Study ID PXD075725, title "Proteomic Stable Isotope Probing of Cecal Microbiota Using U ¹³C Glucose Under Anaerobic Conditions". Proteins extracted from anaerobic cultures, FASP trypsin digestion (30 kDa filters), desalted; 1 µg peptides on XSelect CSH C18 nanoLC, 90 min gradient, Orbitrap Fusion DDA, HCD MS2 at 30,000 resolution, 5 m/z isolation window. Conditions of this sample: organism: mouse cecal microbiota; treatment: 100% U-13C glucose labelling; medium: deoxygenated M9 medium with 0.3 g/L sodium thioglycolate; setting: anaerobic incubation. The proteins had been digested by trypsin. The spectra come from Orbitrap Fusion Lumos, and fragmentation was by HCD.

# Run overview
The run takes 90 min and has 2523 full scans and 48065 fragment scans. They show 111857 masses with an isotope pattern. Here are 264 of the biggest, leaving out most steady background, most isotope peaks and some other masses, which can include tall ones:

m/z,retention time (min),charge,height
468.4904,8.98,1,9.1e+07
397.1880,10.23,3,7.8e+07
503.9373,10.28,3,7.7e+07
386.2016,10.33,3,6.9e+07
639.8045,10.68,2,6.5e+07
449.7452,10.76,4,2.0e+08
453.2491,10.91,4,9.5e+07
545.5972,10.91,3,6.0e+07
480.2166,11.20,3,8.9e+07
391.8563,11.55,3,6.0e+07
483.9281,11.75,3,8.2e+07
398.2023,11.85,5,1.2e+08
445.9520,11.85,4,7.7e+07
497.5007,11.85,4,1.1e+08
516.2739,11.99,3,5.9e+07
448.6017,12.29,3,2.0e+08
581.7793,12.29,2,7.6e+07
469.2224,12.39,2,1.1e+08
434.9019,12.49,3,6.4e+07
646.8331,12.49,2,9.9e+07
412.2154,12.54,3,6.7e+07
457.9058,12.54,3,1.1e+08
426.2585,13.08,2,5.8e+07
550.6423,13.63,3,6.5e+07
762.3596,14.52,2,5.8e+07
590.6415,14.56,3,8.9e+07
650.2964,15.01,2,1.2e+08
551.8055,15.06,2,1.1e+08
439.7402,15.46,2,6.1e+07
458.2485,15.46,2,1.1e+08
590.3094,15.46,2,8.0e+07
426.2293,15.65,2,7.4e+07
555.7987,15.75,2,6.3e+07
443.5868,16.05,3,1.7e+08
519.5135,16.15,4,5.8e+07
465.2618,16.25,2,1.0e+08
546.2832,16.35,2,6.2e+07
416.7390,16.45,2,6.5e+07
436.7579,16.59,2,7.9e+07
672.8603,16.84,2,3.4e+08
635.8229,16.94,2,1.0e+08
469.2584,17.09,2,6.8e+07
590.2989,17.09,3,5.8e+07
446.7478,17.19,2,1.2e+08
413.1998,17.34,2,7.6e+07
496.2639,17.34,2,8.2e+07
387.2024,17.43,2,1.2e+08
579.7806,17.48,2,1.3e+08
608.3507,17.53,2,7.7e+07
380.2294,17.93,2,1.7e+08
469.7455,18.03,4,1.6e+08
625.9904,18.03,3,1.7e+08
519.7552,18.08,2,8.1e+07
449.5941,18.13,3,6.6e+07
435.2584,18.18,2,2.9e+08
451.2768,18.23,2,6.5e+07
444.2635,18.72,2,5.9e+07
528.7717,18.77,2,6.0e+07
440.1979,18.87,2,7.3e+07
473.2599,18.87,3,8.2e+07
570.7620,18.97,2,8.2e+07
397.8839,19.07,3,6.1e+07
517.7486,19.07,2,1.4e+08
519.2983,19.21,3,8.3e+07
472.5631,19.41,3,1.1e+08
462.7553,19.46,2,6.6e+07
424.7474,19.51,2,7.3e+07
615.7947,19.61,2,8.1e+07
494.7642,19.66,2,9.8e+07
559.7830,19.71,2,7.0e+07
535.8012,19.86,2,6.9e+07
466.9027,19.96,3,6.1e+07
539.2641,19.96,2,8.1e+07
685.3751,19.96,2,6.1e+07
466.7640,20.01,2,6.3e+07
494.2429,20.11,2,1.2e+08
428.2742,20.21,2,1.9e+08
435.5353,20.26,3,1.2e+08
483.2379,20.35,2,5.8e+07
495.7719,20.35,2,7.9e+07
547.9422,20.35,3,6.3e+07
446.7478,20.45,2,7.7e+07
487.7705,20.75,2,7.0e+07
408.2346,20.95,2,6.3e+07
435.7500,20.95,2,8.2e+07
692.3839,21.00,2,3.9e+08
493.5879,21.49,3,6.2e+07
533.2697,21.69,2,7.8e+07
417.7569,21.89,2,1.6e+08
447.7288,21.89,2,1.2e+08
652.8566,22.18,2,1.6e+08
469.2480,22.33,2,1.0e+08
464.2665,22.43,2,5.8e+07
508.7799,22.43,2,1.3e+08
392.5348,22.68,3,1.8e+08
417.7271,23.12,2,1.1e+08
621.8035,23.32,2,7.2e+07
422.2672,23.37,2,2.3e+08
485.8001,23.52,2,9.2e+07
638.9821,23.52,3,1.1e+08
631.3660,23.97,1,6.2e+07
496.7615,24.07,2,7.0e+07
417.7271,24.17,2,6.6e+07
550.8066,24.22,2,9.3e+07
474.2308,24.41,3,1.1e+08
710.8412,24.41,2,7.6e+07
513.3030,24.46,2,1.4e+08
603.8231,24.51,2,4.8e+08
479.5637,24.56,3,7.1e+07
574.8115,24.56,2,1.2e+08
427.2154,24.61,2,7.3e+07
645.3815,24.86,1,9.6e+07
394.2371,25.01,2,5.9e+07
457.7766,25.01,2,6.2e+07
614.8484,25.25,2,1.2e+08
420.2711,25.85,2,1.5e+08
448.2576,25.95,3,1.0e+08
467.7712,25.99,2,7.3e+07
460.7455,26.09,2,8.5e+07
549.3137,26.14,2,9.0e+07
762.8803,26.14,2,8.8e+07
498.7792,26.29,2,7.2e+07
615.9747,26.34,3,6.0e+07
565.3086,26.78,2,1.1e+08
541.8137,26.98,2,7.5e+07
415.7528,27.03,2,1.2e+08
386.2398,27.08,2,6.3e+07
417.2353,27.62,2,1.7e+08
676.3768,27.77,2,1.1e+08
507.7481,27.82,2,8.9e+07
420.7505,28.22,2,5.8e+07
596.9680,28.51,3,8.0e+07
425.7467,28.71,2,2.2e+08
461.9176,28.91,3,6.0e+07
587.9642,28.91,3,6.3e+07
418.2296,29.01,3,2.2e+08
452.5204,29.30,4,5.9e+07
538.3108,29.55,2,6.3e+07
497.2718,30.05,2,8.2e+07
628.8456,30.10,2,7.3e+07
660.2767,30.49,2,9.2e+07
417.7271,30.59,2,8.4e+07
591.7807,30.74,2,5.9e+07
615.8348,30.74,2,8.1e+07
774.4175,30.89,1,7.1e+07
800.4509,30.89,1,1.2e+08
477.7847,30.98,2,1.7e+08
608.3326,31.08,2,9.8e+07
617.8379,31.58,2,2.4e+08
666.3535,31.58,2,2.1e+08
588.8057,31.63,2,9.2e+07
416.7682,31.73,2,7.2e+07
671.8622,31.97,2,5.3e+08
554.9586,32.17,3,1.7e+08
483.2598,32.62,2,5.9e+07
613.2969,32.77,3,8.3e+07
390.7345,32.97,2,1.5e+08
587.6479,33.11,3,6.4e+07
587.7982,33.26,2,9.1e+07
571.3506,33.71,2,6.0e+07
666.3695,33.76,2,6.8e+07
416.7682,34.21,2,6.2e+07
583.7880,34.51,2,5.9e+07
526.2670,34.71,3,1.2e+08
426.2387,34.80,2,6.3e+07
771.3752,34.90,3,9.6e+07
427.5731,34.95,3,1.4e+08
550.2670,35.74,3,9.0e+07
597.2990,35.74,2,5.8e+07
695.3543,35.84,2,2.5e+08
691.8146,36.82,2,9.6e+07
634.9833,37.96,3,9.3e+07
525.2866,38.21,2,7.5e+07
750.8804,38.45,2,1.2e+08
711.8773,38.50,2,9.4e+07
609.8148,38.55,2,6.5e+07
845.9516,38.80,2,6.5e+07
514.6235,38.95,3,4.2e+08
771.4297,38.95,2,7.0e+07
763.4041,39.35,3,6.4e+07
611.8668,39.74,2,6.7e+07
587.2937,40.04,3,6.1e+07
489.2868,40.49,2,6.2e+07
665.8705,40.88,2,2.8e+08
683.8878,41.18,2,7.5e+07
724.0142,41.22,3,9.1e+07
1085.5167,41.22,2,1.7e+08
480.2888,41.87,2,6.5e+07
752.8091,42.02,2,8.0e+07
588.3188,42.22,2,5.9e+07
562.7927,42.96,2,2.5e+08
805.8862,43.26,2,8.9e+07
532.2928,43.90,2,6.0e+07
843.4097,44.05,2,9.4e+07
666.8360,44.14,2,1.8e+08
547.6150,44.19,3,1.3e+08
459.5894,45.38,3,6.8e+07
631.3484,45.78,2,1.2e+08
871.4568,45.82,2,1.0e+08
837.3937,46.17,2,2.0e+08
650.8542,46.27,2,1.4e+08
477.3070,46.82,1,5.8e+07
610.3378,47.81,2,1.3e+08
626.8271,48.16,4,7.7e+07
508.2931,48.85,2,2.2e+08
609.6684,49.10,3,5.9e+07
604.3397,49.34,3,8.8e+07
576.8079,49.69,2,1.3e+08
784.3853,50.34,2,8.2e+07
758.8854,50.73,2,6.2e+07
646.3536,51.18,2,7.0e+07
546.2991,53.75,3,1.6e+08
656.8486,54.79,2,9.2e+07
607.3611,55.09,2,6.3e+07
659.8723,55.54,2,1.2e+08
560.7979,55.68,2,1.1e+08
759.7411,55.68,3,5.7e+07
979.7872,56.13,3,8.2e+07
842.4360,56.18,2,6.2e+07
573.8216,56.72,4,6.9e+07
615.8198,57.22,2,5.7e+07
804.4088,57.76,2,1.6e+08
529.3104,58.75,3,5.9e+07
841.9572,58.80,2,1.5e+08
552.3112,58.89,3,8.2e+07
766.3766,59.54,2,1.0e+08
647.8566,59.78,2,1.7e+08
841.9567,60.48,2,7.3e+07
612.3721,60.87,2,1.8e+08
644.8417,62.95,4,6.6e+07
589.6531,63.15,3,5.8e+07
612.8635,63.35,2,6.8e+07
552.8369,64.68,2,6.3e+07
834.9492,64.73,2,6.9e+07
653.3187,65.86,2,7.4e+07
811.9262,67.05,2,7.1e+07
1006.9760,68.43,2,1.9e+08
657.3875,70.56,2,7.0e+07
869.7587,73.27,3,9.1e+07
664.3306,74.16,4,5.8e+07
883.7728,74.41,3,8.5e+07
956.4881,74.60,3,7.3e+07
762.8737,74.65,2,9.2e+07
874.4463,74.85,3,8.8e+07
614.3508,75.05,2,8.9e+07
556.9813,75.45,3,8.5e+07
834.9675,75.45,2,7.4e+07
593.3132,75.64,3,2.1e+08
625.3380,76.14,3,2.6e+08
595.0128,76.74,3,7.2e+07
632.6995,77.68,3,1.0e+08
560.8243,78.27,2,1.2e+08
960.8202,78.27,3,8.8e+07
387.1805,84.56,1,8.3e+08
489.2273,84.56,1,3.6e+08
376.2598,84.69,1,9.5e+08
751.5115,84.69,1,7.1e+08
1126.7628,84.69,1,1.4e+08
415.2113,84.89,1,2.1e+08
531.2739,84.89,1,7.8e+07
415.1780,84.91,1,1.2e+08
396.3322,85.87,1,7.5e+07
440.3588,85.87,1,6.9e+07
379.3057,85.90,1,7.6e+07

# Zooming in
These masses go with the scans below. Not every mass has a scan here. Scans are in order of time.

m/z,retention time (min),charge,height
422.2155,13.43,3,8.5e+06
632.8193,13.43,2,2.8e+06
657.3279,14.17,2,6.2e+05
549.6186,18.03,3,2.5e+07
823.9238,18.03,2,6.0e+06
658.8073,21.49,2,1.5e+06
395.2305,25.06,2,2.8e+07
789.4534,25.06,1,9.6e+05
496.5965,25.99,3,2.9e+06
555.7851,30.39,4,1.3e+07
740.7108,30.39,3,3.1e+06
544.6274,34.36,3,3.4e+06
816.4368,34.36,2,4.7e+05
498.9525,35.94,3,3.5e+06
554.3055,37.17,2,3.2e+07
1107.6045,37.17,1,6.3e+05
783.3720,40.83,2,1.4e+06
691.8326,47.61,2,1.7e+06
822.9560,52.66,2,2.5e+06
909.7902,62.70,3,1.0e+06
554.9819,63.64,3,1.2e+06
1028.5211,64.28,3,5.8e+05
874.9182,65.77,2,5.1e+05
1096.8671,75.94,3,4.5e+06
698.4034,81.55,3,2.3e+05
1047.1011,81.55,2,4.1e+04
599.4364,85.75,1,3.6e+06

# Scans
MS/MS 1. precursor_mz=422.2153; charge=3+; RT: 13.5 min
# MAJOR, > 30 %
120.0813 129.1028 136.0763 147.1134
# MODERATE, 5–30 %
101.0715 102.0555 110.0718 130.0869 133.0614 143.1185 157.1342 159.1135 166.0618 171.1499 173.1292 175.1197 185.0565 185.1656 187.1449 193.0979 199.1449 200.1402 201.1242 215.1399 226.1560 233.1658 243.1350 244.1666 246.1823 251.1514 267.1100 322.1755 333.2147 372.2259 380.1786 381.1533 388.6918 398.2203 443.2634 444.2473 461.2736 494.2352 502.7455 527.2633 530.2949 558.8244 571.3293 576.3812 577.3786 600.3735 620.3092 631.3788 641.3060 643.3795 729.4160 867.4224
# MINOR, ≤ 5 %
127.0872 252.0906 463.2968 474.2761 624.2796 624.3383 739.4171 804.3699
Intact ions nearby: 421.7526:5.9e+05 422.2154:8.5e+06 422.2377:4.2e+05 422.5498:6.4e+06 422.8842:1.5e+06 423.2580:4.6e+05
Assignments: imm. F 120.0813 | imm. Y 136.0763 | y1-H2O 129.1028 | y1 147.1134 | y1-NH3 130.0869 | imm. H 110.0718 | y3 333.2147 | y4-NH3 444.2473 | b5 641.3060 | y8 2+ 502.7455 | internal IH 251.1514 | b3 398.2203 | y2 246.1823 | a2 233.1658 | b4 527.2633 | y4 461.2736 | y4-H2O 443.2634 | imm. Q 101.0715 | internal HE 267.1100 | y8-NH3 2+ 494.2352 | internal HEN 381.1533 | imm. E 102.0555 | y7 867.4224 | b6 804.3699 | b5-NH3 624.2796 | y5 624.3383
Ranked matches: {"FIHENYQSVK": "near certain"}

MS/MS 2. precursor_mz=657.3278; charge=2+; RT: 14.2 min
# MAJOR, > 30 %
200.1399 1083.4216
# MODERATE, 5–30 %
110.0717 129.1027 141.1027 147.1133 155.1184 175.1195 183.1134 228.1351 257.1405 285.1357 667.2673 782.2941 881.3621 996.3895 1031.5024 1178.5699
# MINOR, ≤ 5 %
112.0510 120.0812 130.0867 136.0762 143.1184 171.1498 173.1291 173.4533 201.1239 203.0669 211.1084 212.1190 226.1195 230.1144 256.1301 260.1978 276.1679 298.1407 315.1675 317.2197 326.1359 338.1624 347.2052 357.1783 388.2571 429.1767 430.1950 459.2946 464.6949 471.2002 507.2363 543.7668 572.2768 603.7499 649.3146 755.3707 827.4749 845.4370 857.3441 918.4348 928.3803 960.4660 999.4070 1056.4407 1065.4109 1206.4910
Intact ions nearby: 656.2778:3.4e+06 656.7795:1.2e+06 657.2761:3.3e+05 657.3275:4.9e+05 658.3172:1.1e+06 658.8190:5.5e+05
Assignments: a3 200.1399 | b3 228.1351 | y1 175.1195 | imm. Y 136.0762 | y10 2+ 572.2768 | a2 143.1184 | y6 755.3707 | y9 2+ 543.7668 | internal GPA 226.1195 | y7 918.4348
Ranked matches: {"GIGPAYSDKYSR": "toss-up"}
Probably mixed in: NISDVDC[+57.0215]C[+57.0215]ATR [z=2] - y2 276.1679 | b3 315.1675 | y3 347.2052 | b4 430.1950 | y4 507.2363 | y5 667.2673 | y6 782.2941 | y7 881.3621 | y8 996.3895 | y9 1083.4216

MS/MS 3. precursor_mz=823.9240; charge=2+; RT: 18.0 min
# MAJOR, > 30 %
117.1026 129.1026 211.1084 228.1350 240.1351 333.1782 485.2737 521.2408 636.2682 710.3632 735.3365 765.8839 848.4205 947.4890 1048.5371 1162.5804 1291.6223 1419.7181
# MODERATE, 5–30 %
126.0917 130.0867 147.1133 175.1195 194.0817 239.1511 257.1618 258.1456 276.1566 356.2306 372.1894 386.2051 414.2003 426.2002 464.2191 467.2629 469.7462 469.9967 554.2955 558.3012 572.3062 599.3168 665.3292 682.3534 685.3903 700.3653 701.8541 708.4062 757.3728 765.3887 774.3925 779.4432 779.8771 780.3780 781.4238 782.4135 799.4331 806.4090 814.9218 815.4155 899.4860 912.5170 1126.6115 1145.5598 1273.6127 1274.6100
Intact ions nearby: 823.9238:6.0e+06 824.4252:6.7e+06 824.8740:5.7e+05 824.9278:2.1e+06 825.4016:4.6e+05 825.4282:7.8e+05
Assignments: y13 2+ 710.3632 | b2 228.1350 | y5 521.2408 | y1-H2O 129.1026 | y8 848.4205 | y7 735.3365 | y6 636.2682 | y11 1162.5804 | y12 1291.6223 | y9 947.4890 | b4 485.2737 | b2-NH3 211.1084 | y3 333.1782 | y10 1048.5371 | y14-NH3 2+ 765.8839 | y13 1419.7181 | y1 147.1133 | precursor-NH3 2+ 815.4155 | y14-H2O 2+ 765.3887 | y13-NH3 2+ 701.8541 | b4-H2O 467.2629 | b7 799.4331 | y2-H2O 258.1456 | y12-H2O isotope 1274.6100 | b3 356.2306 | b6 700.3653 | y1-NH3 130.0867 | y4 464.2191 | y14 2+ 774.3925 | y12-H2O 1273.6127 | b8 912.5170 | b5 599.3168 | internal QK 257.1618 | y11-NH3 1145.5598 | precursor-H2O 2+ 814.9218 | y2 276.1566 | internal KEN 372.1894 | b7-NH3 782.4135 | b7-H2O 781.4238 | internal QKE 386.2051 | b6-H2O 682.3534 | b10 1126.6115
Ranked matches: {"VQKENTVIVDGMGEK": "near certain"}

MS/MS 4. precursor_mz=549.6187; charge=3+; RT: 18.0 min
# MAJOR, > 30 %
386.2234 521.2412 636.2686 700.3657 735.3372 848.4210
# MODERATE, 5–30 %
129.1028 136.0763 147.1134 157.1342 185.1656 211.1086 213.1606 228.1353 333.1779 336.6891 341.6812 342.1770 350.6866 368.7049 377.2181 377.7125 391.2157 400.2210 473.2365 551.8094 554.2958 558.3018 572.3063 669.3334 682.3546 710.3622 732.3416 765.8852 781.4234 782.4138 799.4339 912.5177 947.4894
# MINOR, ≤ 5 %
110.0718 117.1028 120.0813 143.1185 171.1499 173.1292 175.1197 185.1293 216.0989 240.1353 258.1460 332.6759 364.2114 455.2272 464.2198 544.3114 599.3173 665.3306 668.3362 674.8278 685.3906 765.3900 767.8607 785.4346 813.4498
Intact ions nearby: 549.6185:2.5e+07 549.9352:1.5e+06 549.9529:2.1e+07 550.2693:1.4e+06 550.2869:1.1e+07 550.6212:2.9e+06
Same neutral mass as scan 3, at another charge and at about the same time. Recurring here: scan 3's y3, y4, y5, y6, y7, y8, y9 and y13 2+.
Assignments: y8 848.4210 | y7 735.3372 | y6 636.2686 | y5 521.2412 | b6 700.3657 | b7 799.4339 | b6-H2O 682.3546 | internal VI-CO 185.1656 | y3 333.1779 | b2 228.1353 | b7-H2O 2+ 391.2157 | y1-H2O 129.1028 | b6-H2O 2+ 341.6812 | b6 2+ 350.6866 | b7 2+ 400.2210 | b7-NH3 782.4138 | y13 2+ 710.3622 | b7-H2O 781.4234 | internal VI 213.1606 | y1 147.1134 | b8 912.5177 | y9 947.4894 | y14-NH3 2+ 765.8852 | internal KENT 473.2365 | b6-NH3 2+ 342.1770 | b2-NH3 211.1086 | y14-H2O 2+ 765.3900 | b5 599.3173 | y4 464.2198 | y2-H2O 258.1460 | internal NT 216.0989
Ranked matches: {"VQKENTVIVDGMGEK": "near certain"}

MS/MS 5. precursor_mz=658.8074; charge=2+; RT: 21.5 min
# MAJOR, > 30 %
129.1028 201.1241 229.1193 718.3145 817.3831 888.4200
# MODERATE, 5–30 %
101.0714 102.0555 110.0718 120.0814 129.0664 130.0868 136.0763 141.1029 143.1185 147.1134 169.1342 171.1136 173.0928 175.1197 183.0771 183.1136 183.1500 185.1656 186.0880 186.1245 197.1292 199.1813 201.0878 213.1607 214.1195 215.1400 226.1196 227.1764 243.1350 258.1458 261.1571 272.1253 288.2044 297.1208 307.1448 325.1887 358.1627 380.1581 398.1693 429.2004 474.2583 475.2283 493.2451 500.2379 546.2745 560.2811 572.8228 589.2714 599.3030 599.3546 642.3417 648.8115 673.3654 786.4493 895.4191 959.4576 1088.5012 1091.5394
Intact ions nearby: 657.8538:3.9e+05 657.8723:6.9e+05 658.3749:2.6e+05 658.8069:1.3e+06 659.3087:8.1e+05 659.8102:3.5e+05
Assignments: a2 201.1241 | y6 718.3145 | y7 817.3831 | y8 888.4200 | b2 229.1193 | b3 358.1627 | y9 959.4576 | y5 589.2714 | y1 175.1197 | b4 429.2004 | y10 1088.5012 | internal AV-CO 143.1185 | b5 500.2379 | internal IE-CO 215.1400 | internal IE 243.1350 | y4 475.2283 | imm. E 102.0555 | b6 599.3030 | internal EA 201.0878 | internal EAA 272.1253 | internal EA-CO 173.0928 | internal AV 171.1136 | internal EA-H2O 183.0771
Ranked matches: {"DIEAAVENGNER": "near certain"}

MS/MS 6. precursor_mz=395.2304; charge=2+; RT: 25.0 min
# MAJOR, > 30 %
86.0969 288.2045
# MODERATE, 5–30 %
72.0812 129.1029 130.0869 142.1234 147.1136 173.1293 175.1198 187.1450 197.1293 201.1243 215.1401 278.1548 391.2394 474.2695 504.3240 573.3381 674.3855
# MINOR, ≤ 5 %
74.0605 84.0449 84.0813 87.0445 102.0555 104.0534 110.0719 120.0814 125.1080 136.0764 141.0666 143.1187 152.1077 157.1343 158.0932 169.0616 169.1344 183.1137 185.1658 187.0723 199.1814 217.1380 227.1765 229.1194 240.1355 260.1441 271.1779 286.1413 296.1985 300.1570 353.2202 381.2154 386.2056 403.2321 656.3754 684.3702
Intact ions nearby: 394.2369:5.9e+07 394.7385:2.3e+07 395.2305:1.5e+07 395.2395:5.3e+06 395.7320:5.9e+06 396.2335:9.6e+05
Assignments: imm. L/I 86.0969 | imm. V 72.0812 | y1 147.1136 | y2 278.1548 | y3 391.2394 | y1-H2O 129.1029 | y1-NH3 130.0869 | y4 504.3240 | imm. K-NH3 84.0813 | imm. E-H2O 84.0449 | b2-H2O 169.0616 | a1 102.0555 | internal LL 227.1765 | b4-H2O 381.2154 | b3 286.1413 | internal LL-CO 199.1814 | imm. M 104.0534 | y2-H2O 260.1441 | b2 187.0723
Ranked matches: {"EGVLLMK": "near certain"}

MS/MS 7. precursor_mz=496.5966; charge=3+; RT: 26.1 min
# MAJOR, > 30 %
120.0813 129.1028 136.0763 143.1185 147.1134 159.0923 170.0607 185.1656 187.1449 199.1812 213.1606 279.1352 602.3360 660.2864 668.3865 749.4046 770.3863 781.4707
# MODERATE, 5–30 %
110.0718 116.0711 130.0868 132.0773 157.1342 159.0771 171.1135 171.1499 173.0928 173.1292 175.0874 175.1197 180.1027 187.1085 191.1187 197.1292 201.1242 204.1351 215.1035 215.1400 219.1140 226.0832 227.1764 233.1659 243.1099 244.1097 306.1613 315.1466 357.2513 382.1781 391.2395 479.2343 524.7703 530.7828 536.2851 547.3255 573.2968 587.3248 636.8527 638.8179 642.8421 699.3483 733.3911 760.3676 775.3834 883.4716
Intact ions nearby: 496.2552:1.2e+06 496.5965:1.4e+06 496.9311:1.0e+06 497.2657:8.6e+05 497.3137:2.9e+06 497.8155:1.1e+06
Assignments: no ion series assigned
Ranked matches: unassigned

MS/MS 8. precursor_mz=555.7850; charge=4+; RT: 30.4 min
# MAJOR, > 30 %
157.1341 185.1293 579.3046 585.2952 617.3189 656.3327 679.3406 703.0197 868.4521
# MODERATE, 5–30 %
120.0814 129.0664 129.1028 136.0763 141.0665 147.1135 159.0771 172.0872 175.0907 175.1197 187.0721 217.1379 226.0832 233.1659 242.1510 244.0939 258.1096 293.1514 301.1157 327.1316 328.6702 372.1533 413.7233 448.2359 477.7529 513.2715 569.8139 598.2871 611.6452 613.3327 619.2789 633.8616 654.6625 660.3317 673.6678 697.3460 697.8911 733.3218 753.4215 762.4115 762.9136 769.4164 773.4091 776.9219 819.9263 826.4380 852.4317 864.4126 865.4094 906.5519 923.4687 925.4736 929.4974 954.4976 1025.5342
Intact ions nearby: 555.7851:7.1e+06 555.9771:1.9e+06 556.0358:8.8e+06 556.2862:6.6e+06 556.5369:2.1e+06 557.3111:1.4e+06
Assignments: a2 157.1341 | y16 3+ 579.3046 | y16 2+ 868.4521 | y19 3+ 679.3406 | b2 185.1293 | y5 656.3327 | y17 3+ 617.3189 | y20 3+ 703.0197 | y4 585.2952 | internal GE 187.0721 | y10 2+ 513.2715 | y7 826.4380 | internal GE-CO 159.0771 | y9 954.4976 | y10 1025.5342 | internal GEN 301.1157 | y5 2+ 328.6702 | y17 2+ 925.4736 | y9 2+ 477.7529 | y3 448.2359 | b3 242.1510 | y11 2+ 569.8139 | internal EQ 258.1096 | internal AGEN 372.1533 | y4 2+ 293.1514 | y15 2+ 819.9263 | y7 2+ 413.7233 | y14 2+ isotope 762.9136 | internal EN 244.0939 | y14 2+ 762.4115 | y12 2+ 633.8616 | y1 175.1197 | y6 769.4164 | internal EN-H2O 226.0832 | internal AG 129.0664 | y13 2+ 697.8911 | internal PDEQK 598.2871 | y18 3+ 660.3317 | internal NPD 327.1316
Ranked matches: {"LAGENPDEQKIAGAGIAHC[+57.0215]LR": "near certain"}

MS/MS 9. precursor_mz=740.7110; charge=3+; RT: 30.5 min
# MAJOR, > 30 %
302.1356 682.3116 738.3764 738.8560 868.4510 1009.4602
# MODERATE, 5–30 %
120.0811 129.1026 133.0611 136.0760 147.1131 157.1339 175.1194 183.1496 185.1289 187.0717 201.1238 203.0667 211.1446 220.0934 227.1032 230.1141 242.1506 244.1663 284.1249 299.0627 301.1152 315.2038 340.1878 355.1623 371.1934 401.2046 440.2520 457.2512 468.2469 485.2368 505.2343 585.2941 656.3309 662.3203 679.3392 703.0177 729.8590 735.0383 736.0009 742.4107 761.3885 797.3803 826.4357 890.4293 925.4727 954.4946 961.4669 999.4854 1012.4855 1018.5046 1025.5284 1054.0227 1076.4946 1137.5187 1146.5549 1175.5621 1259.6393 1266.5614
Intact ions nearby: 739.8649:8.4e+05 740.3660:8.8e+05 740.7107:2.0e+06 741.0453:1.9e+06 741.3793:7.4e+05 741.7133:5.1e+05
Same neutral mass as scan 8, in a different charge state and at about the same time. Shared peaks include that scan's y5, y7, y9, y10, y16 2+, y17 2+, y19 3+ and y20 3+.
Assignments: y16 2+ 868.4510 | y19 2+ 1018.5046 | a2 157.1339 | y17 2+ 925.4727 | y1 175.1194 | b2 185.1289 | y5 656.3309 | y10 1025.5284 | y9 954.4946 | y7 826.4357 | y19 3+ 679.3392 | y20 3+ 703.0177 | b3 242.1506 | b5 485.2368 | y4 585.2941 | y20 2+ 1054.0227 | internal GEN 301.1152 | b4 371.1934 | precursor-NH3 3+ 735.0383
Ranked matches: {"LAGENPDEQKIAGAGIAHC[+57.0215]LR": "near certain"}

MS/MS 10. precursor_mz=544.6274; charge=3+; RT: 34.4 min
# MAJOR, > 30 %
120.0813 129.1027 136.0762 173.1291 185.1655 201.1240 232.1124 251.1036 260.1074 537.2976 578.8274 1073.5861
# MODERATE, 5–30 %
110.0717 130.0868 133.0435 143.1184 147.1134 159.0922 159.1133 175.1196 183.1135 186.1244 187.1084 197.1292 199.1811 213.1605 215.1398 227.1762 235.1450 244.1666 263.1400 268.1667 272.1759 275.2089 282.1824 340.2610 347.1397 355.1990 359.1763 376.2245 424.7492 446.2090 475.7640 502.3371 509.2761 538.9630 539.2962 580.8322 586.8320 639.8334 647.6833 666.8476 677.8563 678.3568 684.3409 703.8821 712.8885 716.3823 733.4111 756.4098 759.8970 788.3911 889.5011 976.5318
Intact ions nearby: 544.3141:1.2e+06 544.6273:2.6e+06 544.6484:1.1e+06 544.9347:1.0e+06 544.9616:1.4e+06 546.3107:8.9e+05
Assignments: y10 1073.5861 | y10 2+ 537.2976 | y1-H2O 129.1027 | b2 201.1240 | a2 173.1291 | y14 2+ 759.8970 | internal SVC[+57.0215] 347.1397 | y1 147.1134 | y11 2+ 586.8320 | y6 733.4111 | y12 2+ 666.8476 | y13 2+ 716.3823 | y1-NH3 130.0868 | y2 275.2089 | b3-H2O 282.1824 | b2-H2O 183.1135 | y9 976.5318 | imm. C(cam) 133.0435 | internal VC[+57.0215]V 359.1763 | y8 889.5011 | internal SVC[+57.0215]V 446.2090
Ranked matches: {"ISVC[+57.0215]VPSGVTEVEKK": "near certain"}

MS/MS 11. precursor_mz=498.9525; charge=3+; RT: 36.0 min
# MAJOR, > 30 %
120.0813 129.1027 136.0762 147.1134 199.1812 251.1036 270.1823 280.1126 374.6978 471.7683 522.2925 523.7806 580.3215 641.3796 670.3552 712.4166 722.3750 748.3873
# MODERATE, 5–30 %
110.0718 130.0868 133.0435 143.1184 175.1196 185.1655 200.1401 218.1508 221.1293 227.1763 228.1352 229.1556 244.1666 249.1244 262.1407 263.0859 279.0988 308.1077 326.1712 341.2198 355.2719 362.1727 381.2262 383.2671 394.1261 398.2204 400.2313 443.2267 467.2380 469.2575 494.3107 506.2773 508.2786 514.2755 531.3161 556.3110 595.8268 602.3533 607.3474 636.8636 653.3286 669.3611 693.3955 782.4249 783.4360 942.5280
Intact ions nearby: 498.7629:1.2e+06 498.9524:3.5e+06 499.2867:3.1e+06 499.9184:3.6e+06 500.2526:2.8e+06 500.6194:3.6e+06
Assignments: y1-H2O 129.1027 | b7 670.3552 | imm. F 120.0813 | y6 712.4166 | y5 641.3796 | y1 147.1134 | b8 783.4360 | b6 556.3110 | y2 244.1666 | imm. H 110.0718 | internal FLH 398.2204 | y1-NH3 130.0868 | b5 443.2267 | b7-NH3 653.3286 | internal LNI 341.2198 | internal AFLH 469.2575 | y3 381.2262 | y4 494.3107
Ranked matches: {"KGAEGLNIAFLHPK": "near certain"}

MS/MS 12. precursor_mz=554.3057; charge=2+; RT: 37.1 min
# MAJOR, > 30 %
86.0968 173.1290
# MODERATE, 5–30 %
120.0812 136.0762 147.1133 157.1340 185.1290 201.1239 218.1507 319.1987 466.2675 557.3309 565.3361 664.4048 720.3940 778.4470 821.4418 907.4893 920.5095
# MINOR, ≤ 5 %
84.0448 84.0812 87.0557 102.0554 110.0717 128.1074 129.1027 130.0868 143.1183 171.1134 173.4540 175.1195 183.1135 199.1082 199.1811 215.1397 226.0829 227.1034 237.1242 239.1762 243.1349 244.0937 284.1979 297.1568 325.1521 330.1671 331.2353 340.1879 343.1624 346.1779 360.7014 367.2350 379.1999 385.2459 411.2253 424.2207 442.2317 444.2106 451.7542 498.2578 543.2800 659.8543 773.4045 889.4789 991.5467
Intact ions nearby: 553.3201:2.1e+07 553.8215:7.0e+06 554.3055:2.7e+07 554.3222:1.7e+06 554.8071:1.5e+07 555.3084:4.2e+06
Assignments: a2 173.1290 | imm. L/I 86.0968 | y8 907.4893 | b2 201.1239 | y5 565.3361 | y4 466.2675 | y7 778.4470 | y3 319.1987 | imm. F 120.0812 | y2 218.1507 | y6 664.4048 | y1 147.1133 | y1-H2O 129.1027 | y8-H2O 889.4789 | internal EN 244.0937 | imm. E 102.0554 | imm. E-H2O 84.0448 | internal EN-H2O 226.0829 | b3 330.1671 | imm. N 87.0557 | imm. K-NH3 84.0812 | internal ENV 343.1624 | internal ENV-H2O 325.1521 | b5 543.2800 | b4 444.2106 | y1-NH3 130.0868 | internal IE-CO 215.1397 | b2-H2O 183.1135 | internal IE 243.1349 | internal ENVV 442.2317
Ranked matches: {"SIENVVFTAK": "near certain"}
Probably mixed in: LAVTYPEIAK [z=2] - b2 185.1290 | b3 284.1979 | y3 331.2353 | b4 385.2459 | y5 557.3309 | y6 720.3940 | y7 821.4418 | y8 920.5095 | y9 991.5467

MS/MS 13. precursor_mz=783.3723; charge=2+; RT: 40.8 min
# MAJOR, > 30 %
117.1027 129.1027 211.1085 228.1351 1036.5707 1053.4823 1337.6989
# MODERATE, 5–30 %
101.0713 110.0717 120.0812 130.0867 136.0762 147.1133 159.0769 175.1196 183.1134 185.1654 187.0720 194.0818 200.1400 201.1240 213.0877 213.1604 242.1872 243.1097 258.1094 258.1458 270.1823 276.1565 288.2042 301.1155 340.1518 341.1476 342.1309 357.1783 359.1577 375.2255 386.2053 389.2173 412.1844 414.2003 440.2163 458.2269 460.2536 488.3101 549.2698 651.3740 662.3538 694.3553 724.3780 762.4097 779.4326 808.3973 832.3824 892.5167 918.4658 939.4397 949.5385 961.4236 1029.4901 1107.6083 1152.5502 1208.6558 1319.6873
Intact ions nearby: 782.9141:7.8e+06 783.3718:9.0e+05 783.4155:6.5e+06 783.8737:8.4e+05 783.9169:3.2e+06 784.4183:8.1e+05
Assignments: y9 1053.4823 | b3 301.1155 | y10 1152.5502 | a4 386.2053 | y1 175.1196 | imm. Y 136.0762 | y7 808.3973 | y8 939.4397 | b2 187.0720 | b4 414.2003 | a2 159.0769 | y6 694.3553 | y3 389.2173 | y4 460.2536
Ranked matches: {"GENIVNMNYAAVDR": "near certain"}
Probably mixed in: VQETASGLQYIVEK [z=2] - y1 147.1133 | b2 228.1351 | y2 276.1565 | b3 357.1783 | y3 375.2255 | b4 458.2269 | y4 488.3101 | y5 651.3740 | y6 779.4326 | y7 892.5167 | y8 949.5385 | y9 1036.5707 | y10 1107.6083 | y11 1208.6558 | y12 1337.6989

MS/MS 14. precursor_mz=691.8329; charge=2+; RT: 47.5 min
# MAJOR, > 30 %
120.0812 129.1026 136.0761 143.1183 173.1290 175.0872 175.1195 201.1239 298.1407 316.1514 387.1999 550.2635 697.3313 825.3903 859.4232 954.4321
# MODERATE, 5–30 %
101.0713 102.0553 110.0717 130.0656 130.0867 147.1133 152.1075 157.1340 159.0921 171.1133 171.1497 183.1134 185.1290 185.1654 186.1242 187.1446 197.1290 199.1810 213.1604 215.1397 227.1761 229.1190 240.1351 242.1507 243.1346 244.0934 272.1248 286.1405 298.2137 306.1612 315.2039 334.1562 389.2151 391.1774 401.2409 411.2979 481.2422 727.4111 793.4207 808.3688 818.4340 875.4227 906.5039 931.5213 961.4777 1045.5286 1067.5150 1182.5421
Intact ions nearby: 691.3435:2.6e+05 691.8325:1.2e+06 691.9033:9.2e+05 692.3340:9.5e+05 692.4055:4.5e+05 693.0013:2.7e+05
Assignments: imm. F 120.0812 | imm. Y 136.0761 | y3 387.1999 | y1 175.1195 | b3 316.1514 | y6 825.3903 | b2 201.1239 | y7 954.4321 | y5 697.3313 | y4 550.2635 | a2 173.1290 | b3-H2O 298.1407 | internal LE-CO 215.1397 | internal LE 243.1346 | y9 1182.5421 | internal DL 229.1190 | b2-H2O 183.1134 | y8 1067.5150 | imm. Q 101.0713 | y6-NH3 808.3688 | imm. E 102.0553
Ranked matches: {"LSDLEQFYPDR": "near certain"}

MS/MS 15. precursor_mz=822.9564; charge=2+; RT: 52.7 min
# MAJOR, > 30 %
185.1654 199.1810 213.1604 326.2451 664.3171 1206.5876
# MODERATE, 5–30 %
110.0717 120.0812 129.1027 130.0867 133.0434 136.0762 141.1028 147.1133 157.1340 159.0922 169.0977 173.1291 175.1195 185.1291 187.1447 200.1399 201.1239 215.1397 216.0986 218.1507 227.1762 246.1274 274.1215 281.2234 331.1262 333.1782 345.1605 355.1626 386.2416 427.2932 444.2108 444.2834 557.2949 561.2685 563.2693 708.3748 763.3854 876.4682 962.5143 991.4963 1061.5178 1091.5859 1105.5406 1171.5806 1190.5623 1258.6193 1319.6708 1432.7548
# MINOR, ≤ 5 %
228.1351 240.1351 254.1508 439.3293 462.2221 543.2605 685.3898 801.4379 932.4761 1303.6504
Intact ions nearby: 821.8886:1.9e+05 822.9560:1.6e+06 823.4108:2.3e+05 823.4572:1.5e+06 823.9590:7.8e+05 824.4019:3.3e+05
Assignments: b2 213.1604 | a2 185.1654 | b3 326.2451 | y11 1206.5876 | y6 664.3171 | internal LI-CO 199.1810 | y7 763.3854 | y12 1319.6708 | y10 1105.5406 | y1-H2O 129.1027 | y8 876.4682 | internal LI 227.1762 | y9 991.4963 | y5 563.2693 | y13-NH3 2+ 708.3748 | y4-H2O 444.2108 | y1 147.1133 | internal IT 215.1397 | y2 218.1507 | internal TND 331.1262 | y1-NH3 130.0867 | y2-NH3 201.1239 | y13 1432.7548 | y3 333.1782 | internal TN 216.0986 | internal IT-CO 187.1447 | y2-H2O 200.1399 | y4 462.2221 | b4 439.3293
Ranked matches: {"VLIITNDIVTTEDAK": "near certain"}

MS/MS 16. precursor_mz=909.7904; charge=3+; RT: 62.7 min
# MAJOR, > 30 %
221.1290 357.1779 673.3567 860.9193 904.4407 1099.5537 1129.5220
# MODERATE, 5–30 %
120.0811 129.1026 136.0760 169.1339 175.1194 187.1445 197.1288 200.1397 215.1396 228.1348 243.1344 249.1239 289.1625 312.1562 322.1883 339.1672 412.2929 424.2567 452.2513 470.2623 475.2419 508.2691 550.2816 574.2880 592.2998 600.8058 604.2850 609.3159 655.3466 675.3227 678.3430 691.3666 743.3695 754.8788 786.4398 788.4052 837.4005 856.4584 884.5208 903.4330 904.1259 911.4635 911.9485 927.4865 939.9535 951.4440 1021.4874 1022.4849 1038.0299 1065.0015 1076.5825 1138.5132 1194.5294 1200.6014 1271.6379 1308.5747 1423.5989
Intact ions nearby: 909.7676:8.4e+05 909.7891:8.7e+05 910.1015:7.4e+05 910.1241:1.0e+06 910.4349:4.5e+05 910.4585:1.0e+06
Assignments: y10 1099.5537 | y10 2+ 550.2816 | y11 1200.6014 | y8 903.4330 | b2 200.1397 | y1 175.1194 | y12 1271.6379 | y6 675.3227 | internal PVD 312.1562 | y4 475.2419 | y7 788.4052 | y11 2+ 600.8058 | b4 412.2929 | b13 2+ 678.3430 | y5 604.2850 | y3 289.1625
Ranked matches: {"AKLVTLDNEADNATATPVDLAEWGGR": "near certain"}
Probably mixed in: TFFDNGDANNNTWFR [z=2] - b2 249.1239 | y2 322.1883 | y3 508.2691 | y4 609.3159 | y6 837.4005 | y7 951.4440 | y8 1022.4849 | y10 1194.5294 | y11 1308.5747 | y12 1423.5989

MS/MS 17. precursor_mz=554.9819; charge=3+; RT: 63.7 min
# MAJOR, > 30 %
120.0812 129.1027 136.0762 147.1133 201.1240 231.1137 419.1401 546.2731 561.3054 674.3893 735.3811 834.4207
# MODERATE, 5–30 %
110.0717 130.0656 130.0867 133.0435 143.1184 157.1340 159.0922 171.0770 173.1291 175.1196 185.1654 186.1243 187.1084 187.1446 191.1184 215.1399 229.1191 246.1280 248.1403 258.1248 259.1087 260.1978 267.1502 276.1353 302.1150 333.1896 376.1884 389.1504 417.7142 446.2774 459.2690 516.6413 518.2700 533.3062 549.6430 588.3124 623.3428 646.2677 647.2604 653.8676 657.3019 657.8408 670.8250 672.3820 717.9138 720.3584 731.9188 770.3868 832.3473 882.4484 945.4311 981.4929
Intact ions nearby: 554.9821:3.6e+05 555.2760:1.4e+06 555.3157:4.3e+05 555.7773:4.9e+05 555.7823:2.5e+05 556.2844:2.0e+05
Assignments: a2 201.1240 | y1-H2O 129.1027 | y1 147.1133 | imm. Y 136.0762 | b2 229.1191 | y1-NH3 130.0867 | y12 2+ 717.9138 | y3 2+ 173.1291 | y13 3+ 516.6413 | y11 2+ 653.8676 | y5 623.3428
Ranked matches: {"DIKEEALKLYDVVK": "very likely"}

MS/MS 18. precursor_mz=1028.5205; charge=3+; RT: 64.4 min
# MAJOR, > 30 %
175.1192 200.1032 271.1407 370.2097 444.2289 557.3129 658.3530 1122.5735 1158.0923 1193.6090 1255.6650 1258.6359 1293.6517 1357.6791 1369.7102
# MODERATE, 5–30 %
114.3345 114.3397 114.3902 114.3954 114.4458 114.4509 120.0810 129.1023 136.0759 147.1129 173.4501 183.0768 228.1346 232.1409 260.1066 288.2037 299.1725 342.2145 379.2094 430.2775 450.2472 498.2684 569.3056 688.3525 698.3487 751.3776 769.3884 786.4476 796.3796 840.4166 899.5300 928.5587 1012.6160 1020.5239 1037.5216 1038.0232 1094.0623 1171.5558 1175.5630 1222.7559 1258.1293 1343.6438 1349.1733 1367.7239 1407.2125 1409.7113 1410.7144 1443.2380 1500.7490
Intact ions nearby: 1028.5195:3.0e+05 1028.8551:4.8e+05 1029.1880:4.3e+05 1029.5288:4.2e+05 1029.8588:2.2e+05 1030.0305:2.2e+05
Assignments: b3 271.1407 | b2 200.1032 | y20 2+ 1122.5735 | y6 658.3530 | y23 2+ isotope 1258.6359 | y21 2+ 1158.0923 | y24 2+ 1293.6517 | y22 2+ 1193.6090 | b4 370.2097 | y1 175.1192 | y25 2+ 1357.6791 | y23 2+ 1258.1293 | b2-NH3 183.0768 | a4 342.2145 | y7 786.4476 | y18 2+ isotope 1038.0232 | internal QAV 299.1725 | y26 2+ 1407.2125 | b5 498.2684 | b8 769.3884 | y19 2+ 1094.0623 | y25-NH3 2+ 1349.1733 | b6 569.3056 | b9 840.4166 | b7 698.3487 | y2 288.2037 | y8 899.5300 | y18 2+ 1037.5216 | b8-H2O 751.3776 | y11 1222.7559 | internal VQ 228.1346 | y9 1012.6160
Ranked matches: {"AQAVQAEAAGLEC[+57.0215]TTDMNPILLKPSGELR": "near certain"}

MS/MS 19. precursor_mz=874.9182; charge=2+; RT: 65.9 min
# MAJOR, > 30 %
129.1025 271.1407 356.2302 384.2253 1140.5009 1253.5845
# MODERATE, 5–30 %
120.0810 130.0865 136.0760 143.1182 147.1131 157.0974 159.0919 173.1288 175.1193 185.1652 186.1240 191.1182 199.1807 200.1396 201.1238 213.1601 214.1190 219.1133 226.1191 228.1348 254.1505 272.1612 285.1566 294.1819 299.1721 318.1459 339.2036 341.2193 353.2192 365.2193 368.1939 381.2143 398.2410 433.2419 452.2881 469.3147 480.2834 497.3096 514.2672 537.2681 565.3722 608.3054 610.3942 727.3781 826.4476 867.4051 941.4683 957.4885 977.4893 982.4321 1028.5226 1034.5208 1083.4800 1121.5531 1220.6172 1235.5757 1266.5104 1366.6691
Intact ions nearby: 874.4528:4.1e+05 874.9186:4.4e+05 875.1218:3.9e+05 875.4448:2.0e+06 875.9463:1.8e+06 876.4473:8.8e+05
Assignments: y1-H2O 129.1025 | imm. F 120.0810 | imm. Y 136.0760 | y1 147.1131 | y10 1028.5226 | a2 191.1182 | y2 294.1819 | y7 727.3781 | y9 957.4885 | b13 1235.5757 | y4 514.2672 | b2 219.1133 | y1-NH3 130.0865 | y8 826.4476
Ranked matches: {"AFTTDNAAMVAAAGYFK": "very likely"}
Probably mixed in: GVNLILGTDC[+57.0215]VAGDAFK [z=2] - b2 157.0974 | b3 271.1407 | y3 365.2193 | b4 384.2253 | b5 497.3096 | y5 537.2681 | y6 608.3054 | b6 610.3942 | y8 867.4051 | y9 982.4321 | y10 1083.4800 | y11 1140.5009 | y12 1253.5845 | y13 1366.6691

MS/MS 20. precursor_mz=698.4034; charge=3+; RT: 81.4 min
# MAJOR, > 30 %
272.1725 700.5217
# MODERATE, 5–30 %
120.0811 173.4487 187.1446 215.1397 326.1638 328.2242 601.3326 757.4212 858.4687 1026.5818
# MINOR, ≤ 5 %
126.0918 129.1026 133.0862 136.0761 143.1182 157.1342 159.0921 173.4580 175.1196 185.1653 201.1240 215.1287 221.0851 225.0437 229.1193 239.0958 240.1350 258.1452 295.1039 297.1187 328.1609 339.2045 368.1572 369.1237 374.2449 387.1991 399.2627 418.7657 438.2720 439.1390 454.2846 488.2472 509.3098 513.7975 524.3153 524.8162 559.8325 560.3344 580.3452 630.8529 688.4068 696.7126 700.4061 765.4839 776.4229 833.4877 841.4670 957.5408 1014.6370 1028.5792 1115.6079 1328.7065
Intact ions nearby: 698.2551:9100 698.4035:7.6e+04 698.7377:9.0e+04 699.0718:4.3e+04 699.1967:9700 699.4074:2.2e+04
Assignments: y2 272.1725 | a2 187.1446 | y8 858.4687 | y7 757.4212 | b2 215.1397 | y5 601.3326 | b3 328.2242 | internal SAV-H2O 240.1350 | y9 957.5408 | y10 1028.5792 | y11 1115.6079 | y6 700.4061 | y4 488.2472 | b5-H2O 438.2720 | y3 387.1991 | internal SAV 258.1452 | b4 399.2627 | y14 1328.7065 | internal LAGP 339.2045 | b8 765.4839 | y1 175.1196
Ranked matches: {"TILAGPLVAAASAVTGVLTDPR": "near certain"}

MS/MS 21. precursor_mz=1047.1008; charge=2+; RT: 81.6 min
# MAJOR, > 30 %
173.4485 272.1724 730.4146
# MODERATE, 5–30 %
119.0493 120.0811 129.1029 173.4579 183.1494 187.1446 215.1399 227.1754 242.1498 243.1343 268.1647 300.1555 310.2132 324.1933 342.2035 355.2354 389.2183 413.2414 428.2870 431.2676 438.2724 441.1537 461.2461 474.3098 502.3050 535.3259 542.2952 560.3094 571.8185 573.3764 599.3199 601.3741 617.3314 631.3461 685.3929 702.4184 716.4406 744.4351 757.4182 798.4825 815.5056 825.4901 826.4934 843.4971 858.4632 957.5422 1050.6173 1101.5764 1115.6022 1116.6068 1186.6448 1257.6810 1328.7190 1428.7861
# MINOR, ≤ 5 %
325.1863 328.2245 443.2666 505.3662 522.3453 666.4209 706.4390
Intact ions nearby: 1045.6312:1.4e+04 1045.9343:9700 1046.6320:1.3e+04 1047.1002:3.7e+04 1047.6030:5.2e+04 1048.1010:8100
The same neutral mass as scan 20, in a different charge state and at about the same time. The peaks in common include scan 20's b2, b3, y2, y7, y8, y9, y11 and y14.
Assignments: y2 272.1724 | y14 1328.7190 | b2 215.1399 | y11 isotope 1116.6068 | b5-H2O 438.2724 | y11 1115.6022 | y13 1257.6810 | a2 187.1446 | y12 1186.6448 | internal ILAG 355.2354 | y7 757.4182 | y8 858.4632 | internal LAG 242.1498 | y9 957.5422 | b6-H2O 535.3259 | internal GPL 268.1647 | b3-H2O 310.2132 | b3 328.2245 | b7 666.4209
Ranked matches: {"TILAGPLVAAASAVTGVLTDPR": "near certain"}

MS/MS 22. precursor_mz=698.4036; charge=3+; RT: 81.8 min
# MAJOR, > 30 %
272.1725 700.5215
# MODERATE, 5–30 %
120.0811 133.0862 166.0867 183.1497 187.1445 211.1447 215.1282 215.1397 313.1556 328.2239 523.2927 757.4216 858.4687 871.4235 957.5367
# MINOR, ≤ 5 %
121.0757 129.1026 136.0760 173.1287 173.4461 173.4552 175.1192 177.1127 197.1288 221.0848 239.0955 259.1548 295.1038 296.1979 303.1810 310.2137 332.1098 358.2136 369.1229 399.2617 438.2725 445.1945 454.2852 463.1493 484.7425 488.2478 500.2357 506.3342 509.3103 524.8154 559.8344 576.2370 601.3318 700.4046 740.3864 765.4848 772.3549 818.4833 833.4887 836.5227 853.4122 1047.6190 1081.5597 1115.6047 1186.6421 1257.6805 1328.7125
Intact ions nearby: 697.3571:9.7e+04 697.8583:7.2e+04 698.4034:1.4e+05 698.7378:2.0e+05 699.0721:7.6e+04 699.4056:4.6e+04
Same precursor as scan 20 and at about the same time. The peaks in common include scan 20's y4, y5, y6, y7, y8, y9, y11 and y14.
Assignments: y2 272.1725 | a2 187.1445 | y8 858.4687 | y7 757.4216 | b2 215.1397 | b3 328.2239 | y9 957.5367 | y5 601.3318 | y4 488.2478 | y6 700.4046 | b4 399.2617 | b5-H2O 438.2725 | y11 1115.6047 | b8 765.4848 | b12-H2O 1047.6190 | y7-NH3 740.3864 | b9 836.5227 | y13 1257.6805 | y14 1328.7125 | y1 175.1192 | b2-H2O 197.1288 | y12 1186.6421 | b3-H2O 310.2137
Ranked matches: {"TILAGPLVAAASAVTGVLTDPR": "near certain"}

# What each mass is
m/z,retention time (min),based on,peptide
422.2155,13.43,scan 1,FIHENYQSVK
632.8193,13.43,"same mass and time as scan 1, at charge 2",FIHENYQSVK
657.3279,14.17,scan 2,GIGPAYSDKYSR (uncertain)
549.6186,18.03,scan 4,VQKENTVIVDGMGEK
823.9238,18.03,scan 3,VQKENTVIVDGMGEK
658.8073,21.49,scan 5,DIEAAVENGNER
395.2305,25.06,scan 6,EGVLLMK
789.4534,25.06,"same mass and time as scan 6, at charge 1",EGVLLMK
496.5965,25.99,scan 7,unlabelled
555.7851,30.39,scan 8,LAGENPDEQKIAGAGIAHC[+57.0215]LR
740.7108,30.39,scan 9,LAGENPDEQKIAGAGIAHC[+57.0215]LR
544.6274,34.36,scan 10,ISVC[+57.0215]VPSGVTEVEKK
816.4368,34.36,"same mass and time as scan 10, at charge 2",ISVC[+57.0215]VPSGVTEVEKK
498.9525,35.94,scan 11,KGAEGLNIAFLHPK
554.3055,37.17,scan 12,SIENVVFTAK
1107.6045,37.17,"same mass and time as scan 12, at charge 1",SIENVVFTAK
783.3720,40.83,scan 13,GENIVNMNYAAVDR
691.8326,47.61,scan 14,LSDLEQFYPDR
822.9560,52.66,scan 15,VLIITNDIVTTEDAK
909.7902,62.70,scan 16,AKLVTLDNEADNATATPVDLAEWGGR
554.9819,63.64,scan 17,DIKEEALKLYDVVK
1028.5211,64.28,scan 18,AQAVQAEAAGLEC[+57.0215]TTDMNPILLKPSGELR
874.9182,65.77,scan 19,AFTTDNAAMVAAAGYFK
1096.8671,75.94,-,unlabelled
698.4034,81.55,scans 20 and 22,TILAGPLVAAASAVTGVLTDPR
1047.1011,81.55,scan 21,TILAGPLVAAASAVTGVLTDPR
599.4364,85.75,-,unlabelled